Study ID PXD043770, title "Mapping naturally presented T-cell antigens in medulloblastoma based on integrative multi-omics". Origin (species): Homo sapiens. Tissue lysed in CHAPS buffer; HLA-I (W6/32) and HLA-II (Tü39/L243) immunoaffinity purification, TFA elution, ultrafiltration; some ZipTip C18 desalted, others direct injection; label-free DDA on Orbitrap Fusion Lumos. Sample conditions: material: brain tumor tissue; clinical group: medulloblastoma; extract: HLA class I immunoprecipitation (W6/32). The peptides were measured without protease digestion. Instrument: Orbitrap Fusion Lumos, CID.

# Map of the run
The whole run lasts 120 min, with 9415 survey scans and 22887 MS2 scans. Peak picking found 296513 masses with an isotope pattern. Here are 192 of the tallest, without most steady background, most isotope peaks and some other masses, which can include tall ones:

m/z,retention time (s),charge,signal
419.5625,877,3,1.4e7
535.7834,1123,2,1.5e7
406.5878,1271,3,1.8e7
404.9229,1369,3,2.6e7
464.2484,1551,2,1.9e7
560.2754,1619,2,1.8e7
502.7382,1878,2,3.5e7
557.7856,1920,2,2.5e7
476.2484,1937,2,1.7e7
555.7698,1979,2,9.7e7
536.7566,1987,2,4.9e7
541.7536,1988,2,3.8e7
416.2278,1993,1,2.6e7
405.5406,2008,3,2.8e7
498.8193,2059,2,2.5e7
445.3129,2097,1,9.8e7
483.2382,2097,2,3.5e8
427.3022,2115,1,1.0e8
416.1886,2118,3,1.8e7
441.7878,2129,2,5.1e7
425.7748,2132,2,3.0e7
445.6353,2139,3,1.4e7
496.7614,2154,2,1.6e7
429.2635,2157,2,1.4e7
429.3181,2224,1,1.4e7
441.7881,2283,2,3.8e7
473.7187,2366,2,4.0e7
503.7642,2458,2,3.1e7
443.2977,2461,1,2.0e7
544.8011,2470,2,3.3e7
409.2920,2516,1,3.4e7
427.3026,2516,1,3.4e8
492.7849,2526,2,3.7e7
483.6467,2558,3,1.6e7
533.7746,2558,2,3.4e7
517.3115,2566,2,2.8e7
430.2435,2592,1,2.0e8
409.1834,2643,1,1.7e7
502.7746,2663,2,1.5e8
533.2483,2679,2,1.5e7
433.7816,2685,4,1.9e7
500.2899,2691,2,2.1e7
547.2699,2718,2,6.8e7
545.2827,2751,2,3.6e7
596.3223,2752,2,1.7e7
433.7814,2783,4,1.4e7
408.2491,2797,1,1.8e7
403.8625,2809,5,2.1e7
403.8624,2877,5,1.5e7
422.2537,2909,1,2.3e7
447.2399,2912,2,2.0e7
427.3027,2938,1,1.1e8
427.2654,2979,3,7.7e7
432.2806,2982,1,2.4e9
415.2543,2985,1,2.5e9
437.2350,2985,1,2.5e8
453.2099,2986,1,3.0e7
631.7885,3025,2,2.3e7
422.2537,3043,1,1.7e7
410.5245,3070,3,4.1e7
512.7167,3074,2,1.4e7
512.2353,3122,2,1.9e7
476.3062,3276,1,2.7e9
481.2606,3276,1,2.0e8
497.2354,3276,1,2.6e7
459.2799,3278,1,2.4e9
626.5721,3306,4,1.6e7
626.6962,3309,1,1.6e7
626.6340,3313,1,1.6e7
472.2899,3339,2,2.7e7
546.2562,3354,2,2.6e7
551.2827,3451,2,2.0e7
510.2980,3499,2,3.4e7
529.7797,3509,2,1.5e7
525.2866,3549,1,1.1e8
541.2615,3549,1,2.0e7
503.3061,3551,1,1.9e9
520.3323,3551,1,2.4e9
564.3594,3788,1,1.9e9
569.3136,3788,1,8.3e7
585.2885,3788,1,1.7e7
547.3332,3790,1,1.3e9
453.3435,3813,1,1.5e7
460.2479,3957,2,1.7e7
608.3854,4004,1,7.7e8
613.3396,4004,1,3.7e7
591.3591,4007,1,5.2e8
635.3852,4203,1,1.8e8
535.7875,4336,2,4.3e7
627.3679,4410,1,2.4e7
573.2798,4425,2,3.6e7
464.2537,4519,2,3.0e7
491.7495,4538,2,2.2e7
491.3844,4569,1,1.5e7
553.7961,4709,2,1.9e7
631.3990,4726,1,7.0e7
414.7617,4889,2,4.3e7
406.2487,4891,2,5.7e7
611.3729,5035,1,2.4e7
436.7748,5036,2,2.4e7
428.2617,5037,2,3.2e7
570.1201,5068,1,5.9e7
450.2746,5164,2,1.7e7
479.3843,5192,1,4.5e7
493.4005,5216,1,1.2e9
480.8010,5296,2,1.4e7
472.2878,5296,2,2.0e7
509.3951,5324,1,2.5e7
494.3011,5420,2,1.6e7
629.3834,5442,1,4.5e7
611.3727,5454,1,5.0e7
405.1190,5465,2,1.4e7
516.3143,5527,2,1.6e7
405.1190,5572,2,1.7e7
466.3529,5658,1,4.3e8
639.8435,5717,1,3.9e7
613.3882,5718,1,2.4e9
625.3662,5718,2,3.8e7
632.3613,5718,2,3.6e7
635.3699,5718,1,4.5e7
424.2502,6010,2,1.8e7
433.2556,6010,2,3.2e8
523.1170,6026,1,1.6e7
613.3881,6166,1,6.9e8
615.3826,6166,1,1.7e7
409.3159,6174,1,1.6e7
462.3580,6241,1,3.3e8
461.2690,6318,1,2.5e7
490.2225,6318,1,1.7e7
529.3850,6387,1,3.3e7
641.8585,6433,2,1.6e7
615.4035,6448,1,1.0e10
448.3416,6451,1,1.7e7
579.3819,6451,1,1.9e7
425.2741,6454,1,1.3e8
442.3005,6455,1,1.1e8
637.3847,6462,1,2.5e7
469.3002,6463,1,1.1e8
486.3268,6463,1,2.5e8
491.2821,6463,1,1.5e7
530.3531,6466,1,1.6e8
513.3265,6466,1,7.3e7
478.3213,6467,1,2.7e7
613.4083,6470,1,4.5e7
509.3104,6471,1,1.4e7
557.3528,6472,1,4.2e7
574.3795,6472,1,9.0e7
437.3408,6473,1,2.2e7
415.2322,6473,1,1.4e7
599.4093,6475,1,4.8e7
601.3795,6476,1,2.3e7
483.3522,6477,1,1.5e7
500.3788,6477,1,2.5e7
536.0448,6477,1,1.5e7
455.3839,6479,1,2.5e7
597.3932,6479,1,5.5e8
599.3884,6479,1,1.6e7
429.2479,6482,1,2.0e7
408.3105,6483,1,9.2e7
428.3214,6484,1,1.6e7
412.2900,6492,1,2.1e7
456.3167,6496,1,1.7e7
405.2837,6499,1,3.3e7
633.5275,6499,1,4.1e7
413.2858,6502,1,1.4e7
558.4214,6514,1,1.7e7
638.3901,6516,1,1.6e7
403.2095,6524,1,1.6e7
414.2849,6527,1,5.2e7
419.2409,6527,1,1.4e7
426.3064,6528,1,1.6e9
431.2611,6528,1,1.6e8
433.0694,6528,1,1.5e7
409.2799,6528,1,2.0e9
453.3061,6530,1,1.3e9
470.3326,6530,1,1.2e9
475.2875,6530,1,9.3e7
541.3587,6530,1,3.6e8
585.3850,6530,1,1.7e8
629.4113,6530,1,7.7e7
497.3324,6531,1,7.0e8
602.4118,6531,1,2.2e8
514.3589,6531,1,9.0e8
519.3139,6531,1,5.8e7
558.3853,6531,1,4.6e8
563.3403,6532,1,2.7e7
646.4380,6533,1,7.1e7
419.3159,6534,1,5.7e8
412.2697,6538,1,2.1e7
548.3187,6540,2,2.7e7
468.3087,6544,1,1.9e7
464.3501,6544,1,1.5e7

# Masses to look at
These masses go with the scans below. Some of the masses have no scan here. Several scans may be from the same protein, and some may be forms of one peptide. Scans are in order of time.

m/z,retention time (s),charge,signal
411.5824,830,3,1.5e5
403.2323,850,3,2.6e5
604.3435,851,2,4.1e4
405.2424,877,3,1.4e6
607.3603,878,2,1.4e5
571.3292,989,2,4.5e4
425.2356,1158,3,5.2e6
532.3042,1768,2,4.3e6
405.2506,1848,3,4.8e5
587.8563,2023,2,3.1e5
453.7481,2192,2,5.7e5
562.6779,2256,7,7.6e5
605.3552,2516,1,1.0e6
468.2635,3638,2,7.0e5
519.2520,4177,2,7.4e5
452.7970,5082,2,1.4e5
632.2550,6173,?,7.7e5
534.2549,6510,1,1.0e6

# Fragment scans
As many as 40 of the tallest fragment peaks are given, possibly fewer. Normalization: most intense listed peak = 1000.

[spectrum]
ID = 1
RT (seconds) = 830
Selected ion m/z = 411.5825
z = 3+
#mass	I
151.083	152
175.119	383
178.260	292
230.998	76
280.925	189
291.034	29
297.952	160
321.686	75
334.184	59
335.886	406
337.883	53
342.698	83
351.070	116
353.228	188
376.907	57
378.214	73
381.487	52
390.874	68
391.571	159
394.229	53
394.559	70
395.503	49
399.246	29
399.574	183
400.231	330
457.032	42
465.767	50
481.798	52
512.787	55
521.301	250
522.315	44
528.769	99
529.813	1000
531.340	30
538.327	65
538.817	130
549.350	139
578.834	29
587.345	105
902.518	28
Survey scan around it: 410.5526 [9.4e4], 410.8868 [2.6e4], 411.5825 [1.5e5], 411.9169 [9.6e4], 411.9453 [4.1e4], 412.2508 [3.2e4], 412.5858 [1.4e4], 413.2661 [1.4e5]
Plausible peptides:
- RNKERFVKR - near certain
Identified fragments: y1 +R = 175.12, y4 +FVK = 549.35, y5^2 +R = 353.23, y7^2 +KE = 481.80, y8^2 +N = 538.82, b3 +RNK = 399.25, b5^2 +ER = 342.70, b7^2 +FV = 465.77, b8^2 +K = 529.81, y4-18 = 531.34, b5-17^2 = 334.18, b8-17^2 = 521.30

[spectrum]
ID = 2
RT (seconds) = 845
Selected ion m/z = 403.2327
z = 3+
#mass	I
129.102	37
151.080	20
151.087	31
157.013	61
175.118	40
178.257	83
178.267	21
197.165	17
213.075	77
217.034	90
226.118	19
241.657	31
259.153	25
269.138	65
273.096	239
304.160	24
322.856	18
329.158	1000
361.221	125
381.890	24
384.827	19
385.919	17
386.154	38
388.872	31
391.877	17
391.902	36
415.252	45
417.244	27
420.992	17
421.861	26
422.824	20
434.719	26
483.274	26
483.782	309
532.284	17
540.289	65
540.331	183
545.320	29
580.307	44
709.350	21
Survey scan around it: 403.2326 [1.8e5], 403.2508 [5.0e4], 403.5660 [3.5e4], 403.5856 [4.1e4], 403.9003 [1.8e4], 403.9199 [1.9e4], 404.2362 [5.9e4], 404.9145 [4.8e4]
Plausible peptides:
- KNKKEYIER - very likely
Identified fragments: y1 +R = 175.12, y2 +E = 304.16, y3 +I = 417.24, y4 +Y = 580.31, y5 +E = 709.35, y7^2 +KK = 483.27, y8^2 +N = 540.29, b2-17 = 226.12, b4-17^2 = 241.66

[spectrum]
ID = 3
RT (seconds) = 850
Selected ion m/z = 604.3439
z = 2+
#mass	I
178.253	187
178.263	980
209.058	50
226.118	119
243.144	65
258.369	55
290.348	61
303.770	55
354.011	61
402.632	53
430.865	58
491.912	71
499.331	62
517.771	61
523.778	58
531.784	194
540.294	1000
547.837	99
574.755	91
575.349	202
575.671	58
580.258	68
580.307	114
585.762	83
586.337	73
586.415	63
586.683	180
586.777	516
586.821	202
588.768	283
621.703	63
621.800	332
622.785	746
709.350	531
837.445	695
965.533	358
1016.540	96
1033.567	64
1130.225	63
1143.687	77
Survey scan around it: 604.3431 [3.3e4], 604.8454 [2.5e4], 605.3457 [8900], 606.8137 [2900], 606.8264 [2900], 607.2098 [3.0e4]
The same neutral mass as scan 2, in a different charge state and at about the same time. The peaks in common include scan 2's y4, y5 and y8^2.
Plausible peptides:
- KNKKEYIER - near certain
Identified fragments: y4 = 580.31, y5 +E = 709.35, y6 +K = 837.45, y7 +K = 965.53, y8^2 +N = 540.29, b2 +KN = 243.14, b4 +KK = 499.33, b8 = 1033.57, y8-17^2 = 531.78, b2-17 = 226.12, b8-17 = 1016.54

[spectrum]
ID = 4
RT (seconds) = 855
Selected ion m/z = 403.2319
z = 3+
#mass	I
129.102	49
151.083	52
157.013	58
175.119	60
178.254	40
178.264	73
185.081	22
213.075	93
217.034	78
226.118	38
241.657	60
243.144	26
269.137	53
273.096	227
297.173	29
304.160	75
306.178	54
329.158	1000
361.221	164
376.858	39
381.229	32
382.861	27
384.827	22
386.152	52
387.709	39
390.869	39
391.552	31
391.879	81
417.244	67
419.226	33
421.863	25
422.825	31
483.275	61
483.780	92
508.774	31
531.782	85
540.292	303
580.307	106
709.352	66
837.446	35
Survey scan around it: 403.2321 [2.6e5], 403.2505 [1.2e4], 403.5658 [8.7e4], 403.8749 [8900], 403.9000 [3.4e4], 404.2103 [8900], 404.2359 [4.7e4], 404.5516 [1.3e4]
Same neutral mass as scan 3, at another charge and at about the same time. Shared peaks include scan 3's b2, y4, y5, y6 and y8^2.
Plausible peptides:
- KNKKEYIER - near certain
Identified fragments: y1 +R = 175.12, y2 +E = 304.16, y3 +I = 417.24, y4 +Y = 580.31, y5 +E = 709.35, y6 +K = 837.45, y6^2 = 419.23, y7^2 +K = 483.28, y8^2 +N = 540.29, b2 +KN = 243.14, y8-17^2 = 531.78, b2-17 = 226.12, b4-17^2 = 241.66, b5-17^2 = 306.18, b6-17^2 = 387.71, b8-17^2 = 508.77

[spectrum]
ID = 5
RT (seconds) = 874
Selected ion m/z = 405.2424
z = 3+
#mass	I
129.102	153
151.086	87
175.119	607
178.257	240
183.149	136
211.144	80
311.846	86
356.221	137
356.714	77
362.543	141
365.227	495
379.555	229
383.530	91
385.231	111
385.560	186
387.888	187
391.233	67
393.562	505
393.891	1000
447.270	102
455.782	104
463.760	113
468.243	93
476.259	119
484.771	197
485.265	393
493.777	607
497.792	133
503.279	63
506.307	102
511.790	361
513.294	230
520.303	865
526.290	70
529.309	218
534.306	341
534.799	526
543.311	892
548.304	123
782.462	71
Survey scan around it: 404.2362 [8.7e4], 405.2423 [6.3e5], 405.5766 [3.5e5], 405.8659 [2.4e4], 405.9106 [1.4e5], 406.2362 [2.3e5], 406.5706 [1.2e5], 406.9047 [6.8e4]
Plausible peptides:
- KVQERIRER - near certain
Identified fragments: y1 +R = 175.12, y5^2 = 365.23, y7^2 +QE = 493.78, y8^2 +V = 543.31, y8^3 = 362.54, b7^2 = 455.78, b8^2 +E = 520.30, y5-18^2 = 356.22, y5-17^2 = 356.71, y7-18^2 = 484.77, y8-18^2 = 534.31, y8-17^2 = 534.80, b2-17 = 211.14, b4-17 = 468.24, b7-17^2 = 447.27, b8-17^2 = 511.79

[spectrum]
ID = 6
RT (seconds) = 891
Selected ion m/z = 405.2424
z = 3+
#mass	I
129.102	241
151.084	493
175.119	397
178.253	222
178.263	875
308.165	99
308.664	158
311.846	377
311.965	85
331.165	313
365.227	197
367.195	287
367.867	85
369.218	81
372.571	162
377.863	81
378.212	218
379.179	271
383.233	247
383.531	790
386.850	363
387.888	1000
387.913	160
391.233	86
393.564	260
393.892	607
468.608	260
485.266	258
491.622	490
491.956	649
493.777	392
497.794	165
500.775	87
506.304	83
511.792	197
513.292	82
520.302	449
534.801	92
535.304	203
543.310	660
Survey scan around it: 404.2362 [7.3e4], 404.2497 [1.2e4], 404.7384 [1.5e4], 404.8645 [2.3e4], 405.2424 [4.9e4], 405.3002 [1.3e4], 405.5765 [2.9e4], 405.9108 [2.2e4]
Same precursor as scan 5 and at about the same time. Recurring here: that scan's b8^2, y1, y5^2, y7^2 and y8^2.
Plausible peptides:
- KVQERIRER - near certain
Identified fragments: y1 +R = 175.12, y5^2 = 365.23, y7^2 +QE = 493.78, y8^2 +V = 543.31, b4 = 485.27, b8^2 = 520.30, y8-17^2 = 534.80, b6-17^2 = 369.22, b8-17^2 = 511.79

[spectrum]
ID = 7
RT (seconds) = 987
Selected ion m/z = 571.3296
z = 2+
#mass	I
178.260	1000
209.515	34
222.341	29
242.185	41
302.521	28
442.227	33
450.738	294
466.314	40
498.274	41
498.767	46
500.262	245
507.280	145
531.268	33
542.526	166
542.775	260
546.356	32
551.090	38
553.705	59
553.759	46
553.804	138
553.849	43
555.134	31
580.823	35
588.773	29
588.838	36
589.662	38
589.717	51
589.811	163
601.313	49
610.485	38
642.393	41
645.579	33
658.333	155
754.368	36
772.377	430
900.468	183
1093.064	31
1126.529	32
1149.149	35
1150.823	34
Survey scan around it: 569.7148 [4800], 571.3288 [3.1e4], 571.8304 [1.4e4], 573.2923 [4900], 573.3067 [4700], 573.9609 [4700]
Plausible peptides:
- KIKNGTPPMR - near certain
Identified fragments: y4 = 500.26, y5 +T = 601.31, y6 +G = 658.33, y7 +N = 772.38, y8 +K = 900.47, y8^2 = 450.74, y9^2 +I = 507.28, b2 +KI = 242.19, b6 = 642.39, y7-18 = 754.37, y8-17^2 = 442.23, y9-18^2 = 498.27, y9-17^2 = 498.77, b4-18 = 466.31

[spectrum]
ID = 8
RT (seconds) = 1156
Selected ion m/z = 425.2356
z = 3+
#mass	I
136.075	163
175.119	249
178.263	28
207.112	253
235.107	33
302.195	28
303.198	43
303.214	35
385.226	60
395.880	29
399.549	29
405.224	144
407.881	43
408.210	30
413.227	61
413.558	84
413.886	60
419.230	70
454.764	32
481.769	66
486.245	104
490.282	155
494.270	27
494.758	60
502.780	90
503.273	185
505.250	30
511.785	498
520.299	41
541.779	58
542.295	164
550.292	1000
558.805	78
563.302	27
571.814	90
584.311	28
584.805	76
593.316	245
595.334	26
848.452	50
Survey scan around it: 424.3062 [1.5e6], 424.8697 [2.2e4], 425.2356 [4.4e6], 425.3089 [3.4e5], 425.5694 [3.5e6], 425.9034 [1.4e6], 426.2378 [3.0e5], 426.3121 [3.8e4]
Plausible peptides:
- AYNRYFRKR - near certain
Identified fragments: y1 +R = 175.12, y2 +K = 303.21, y5^2 +YFR = 385.23, y7^2 +NR = 520.30, b2 +AY = 235.11, b4 +NR = 505.25, b7^2 +YFR = 486.25, b8^2 +K = 550.29, y6-17^2 = 454.76, y7-17^2 = 511.79, y8-17^2 = 593.32, b8-17^2 = 541.78, a2 = 207.11, precursor-18^3 = 419.23, int. YFRK = 595.33, immonium Y = 136.08

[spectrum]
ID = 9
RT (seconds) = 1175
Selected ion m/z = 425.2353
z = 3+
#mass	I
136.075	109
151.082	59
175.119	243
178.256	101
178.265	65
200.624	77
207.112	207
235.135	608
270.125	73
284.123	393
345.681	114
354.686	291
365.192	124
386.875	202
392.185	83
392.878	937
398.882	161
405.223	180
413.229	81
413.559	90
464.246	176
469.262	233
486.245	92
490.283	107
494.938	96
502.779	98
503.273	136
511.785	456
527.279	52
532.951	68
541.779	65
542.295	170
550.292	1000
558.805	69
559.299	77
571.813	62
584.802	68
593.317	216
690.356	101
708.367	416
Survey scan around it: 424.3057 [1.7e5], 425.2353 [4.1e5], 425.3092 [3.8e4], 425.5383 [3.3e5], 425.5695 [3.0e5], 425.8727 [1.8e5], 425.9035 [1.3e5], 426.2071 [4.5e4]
Same precursor as scan 8 and at about the same time. Shared peaks include that scan's b7^2, b8^2 and y1.
Plausible peptides:
- AYNRYFRKR - likely
Identified fragments: y1 +R = 175.12, b7^2 = 486.25, b8^2 +K = 550.29, y7-17^2 = 511.79, y8-17^2 = 593.32, b8-17^2 = 541.78, a2 = 207.11, immonium Y = 136.08

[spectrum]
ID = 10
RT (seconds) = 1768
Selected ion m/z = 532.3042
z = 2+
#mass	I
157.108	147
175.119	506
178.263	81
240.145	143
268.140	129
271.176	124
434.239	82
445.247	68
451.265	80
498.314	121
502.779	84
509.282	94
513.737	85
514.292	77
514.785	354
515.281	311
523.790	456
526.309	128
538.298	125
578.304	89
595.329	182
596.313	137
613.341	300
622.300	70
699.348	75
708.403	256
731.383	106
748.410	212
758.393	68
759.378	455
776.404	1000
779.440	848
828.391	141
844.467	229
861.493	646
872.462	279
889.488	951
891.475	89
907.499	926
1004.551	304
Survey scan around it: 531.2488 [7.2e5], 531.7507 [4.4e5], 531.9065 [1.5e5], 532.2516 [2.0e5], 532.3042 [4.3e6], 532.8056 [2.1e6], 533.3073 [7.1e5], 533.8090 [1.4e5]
Plausible peptides:
- RQAGLSYIR - near certain
Identified fragments: y1 +R = 175.12, y3 +YI = 451.27, y4 +S = 538.30, y6 +GL = 708.40, y7 +A = 779.44, y8 +Q = 907.50, b5 = 526.31, b6 +S = 613.34, b7 +Y = 776.40, b8 +I = 889.49, b8^2 = 445.25, y1-18 = 157.11, y2-17 = 271.18, y3-17 = 434.24, b2-17 = 268.14, b5-17 = 509.28, b6-18 = 595.33, b6-17 = 596.31, b7-18 = 758.39, b7-17 = 759.38, b8-17 = 872.46, a5 = 498.31, a7 = 748.41, a8 = 861.49, precursor-17^2 = 523.79

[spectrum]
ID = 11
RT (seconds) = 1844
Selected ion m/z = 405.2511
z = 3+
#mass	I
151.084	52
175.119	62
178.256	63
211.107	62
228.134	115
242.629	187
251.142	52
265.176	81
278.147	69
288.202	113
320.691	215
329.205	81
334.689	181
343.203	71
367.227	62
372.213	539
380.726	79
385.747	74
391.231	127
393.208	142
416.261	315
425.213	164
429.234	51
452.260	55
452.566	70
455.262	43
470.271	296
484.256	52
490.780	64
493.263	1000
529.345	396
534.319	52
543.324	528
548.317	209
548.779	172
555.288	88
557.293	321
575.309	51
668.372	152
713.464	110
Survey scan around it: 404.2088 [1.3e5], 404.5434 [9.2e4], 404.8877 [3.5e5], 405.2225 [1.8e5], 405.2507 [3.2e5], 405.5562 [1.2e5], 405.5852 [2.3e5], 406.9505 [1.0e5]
Plausible peptides:
- KTRDAILQLR - near certain
Identified fragments: y1 +R = 175.12, y2 +L = 288.20, y3 +Q = 416.26, y4 +L = 529.35, y4^2 = 265.18, y6 +AI = 713.46, y9^2 +TRD = 543.32, b4^2 = 251.14, b6^2 +AI = 343.20, y9-18^2 = 534.32, b4-17 = 484.26, b4-17^2 = 242.63, b5-17 = 555.29, b5-17^2 = 278.15, b6-17 = 668.37, b6-17^2 = 334.69, b7-17^2 = 391.23, b8-17^2 = 455.26

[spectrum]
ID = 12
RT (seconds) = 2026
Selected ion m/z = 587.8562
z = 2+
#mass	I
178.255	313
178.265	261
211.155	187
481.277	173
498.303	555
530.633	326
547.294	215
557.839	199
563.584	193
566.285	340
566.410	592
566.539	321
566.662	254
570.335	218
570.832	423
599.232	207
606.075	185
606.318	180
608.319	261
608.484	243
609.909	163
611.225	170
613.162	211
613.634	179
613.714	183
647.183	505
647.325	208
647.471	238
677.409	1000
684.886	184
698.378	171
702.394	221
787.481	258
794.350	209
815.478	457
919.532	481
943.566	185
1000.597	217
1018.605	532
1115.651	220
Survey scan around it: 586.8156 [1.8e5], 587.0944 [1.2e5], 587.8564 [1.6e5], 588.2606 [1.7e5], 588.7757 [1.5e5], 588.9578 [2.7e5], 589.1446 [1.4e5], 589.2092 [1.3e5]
Plausible peptides:
- RVLEGFIKGR - near certain
Identified fragments: y6 = 677.41, y8 +LE = 919.53, y9 +V = 1018.61, b4 = 498.30, b6 +GF = 702.39, b7 +I = 815.48, b8 +K = 943.57, b9 +G = 1000.60, b4-17 = 481.28, a7 = 787.48

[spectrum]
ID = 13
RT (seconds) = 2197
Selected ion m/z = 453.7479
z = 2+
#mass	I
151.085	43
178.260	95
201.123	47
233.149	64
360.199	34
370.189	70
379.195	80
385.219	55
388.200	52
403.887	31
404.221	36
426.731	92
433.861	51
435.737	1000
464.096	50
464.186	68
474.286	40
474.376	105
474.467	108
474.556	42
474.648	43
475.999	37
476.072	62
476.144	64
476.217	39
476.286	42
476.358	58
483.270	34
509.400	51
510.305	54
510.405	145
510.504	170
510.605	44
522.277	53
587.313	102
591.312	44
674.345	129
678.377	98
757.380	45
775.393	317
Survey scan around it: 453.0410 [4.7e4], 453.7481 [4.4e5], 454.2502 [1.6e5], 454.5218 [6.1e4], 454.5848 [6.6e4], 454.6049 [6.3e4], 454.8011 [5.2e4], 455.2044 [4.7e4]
Plausible peptides:
- DLRTTSTL - near certain
Identified fragments: y2 +TL = 233.15, y5 +TTS = 522.28, y6 +R = 678.38, b3 +DLR = 385.22, b5 +TT = 587.31, b6 +S = 674.35, b7 +T = 775.39, b7^2 = 388.20, b7-18 = 757.38, b7-18^2 = 379.20, a2 = 201.12

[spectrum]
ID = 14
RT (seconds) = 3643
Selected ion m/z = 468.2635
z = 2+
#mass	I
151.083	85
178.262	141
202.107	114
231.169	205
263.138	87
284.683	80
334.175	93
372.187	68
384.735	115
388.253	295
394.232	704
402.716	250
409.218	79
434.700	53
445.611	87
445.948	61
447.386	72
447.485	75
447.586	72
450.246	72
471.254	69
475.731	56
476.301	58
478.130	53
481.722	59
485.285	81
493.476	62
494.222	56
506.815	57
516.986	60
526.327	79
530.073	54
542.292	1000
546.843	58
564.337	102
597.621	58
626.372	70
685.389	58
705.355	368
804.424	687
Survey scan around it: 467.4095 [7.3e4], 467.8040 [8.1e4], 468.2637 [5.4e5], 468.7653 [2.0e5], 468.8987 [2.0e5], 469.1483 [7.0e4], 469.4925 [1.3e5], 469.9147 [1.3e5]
Plausible peptides:
- TAAQVAYVL - likely
- GKADVSFVL - long shot
Identified fragments for the leading candidate: y2 +VL = 231.17, y3 +Y = 394.23, y5 +VA = 564.34, b4 = 372.19, b5 +V = 471.25, b6 +A = 542.29, b7 +Y = 705.36, b8 +V = 804.42, int. YV = 263.14, int. VAY = 334.18

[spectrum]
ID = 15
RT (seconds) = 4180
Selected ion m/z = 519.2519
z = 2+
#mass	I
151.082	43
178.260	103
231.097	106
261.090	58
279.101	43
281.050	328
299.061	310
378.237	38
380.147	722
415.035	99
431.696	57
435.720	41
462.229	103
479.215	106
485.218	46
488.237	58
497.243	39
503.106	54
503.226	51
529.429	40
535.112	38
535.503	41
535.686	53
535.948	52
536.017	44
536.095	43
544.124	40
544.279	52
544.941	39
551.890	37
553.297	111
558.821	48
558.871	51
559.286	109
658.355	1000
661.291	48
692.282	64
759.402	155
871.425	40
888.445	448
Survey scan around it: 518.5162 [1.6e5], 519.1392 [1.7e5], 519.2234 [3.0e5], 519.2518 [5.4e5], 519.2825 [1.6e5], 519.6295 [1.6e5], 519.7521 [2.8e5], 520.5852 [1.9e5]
Plausible peptides:
- FPSNLVTEM - near certain
Identified fragments: y2 +EM = 279.10, y3 +T = 380.15, y4 +V = 479.22, b5 = 559.29, b6 +V = 658.36, b7 +T = 759.40, b8 +E = 888.45, y2-18 = 261.09, b8-17 = 871.43, int. TE = 231.10

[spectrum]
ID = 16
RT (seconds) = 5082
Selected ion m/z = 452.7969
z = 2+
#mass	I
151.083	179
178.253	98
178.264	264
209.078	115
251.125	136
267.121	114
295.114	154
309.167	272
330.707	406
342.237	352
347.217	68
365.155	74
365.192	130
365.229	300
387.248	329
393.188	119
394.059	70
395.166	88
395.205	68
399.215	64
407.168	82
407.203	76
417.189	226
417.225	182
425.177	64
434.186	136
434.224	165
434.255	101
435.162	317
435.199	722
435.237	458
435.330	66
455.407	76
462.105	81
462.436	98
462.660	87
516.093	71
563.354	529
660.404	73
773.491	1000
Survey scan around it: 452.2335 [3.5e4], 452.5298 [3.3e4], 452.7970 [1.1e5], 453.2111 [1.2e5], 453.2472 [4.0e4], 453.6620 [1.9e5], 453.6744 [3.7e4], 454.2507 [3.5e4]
Plausible peptides:
- HRRLPIL - toss-up
Identified fragments: y3 +PIL = 342.24, b4 = 563.35, b5 +P = 660.40, b5^2 = 330.71, b6 +I = 773.49, b6^2 = 387.25

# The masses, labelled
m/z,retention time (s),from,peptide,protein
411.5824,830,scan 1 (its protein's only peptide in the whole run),RNKERFVKR,KRR1 (rests on one peptide)
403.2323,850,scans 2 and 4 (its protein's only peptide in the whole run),KNKKEYIER,HECW1 (or a close relative) (rests on one peptide)
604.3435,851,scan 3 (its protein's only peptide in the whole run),KNKKEYIER,HECW1 (or a close relative) (rests on one peptide)
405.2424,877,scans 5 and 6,KVQERIRER,MGP
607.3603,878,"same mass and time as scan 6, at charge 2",KVQERIRER,MGP
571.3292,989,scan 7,KIKNGTPPMR,SF3B1
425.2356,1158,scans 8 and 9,AYNRYFRKR,MGP
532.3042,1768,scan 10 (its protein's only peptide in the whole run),RQAGLSYIR,ATP5F1EP2 (or a close relative) (rests on one peptide)
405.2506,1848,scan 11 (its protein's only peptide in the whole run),KTRDAILQLR,SLC25A51 (rests on one peptide)
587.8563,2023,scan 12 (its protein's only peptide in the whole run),RVLEGFIKGR,CRELD1 (rests on one peptide)
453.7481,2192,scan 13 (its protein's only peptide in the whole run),DLRTTSTL,SENP7 (rests on one peptide)
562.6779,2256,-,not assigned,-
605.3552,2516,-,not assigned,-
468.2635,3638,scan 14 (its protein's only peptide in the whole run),TAAQVAYVL (uncertain),"ABCC4, if the peptide is right (rests on one peptide)"
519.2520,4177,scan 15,FPSNLVTEM,SLC38A10
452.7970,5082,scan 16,HRRLPIL (uncertain),-
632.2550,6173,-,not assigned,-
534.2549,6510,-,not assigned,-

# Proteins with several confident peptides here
- Scans 5, 6 and 8: 2 peptides of Matrix Gla protein (MGP, P08493). These scans cover residues 53-61 and 91-99 of its 103 residues. Scan 9 may belong here too.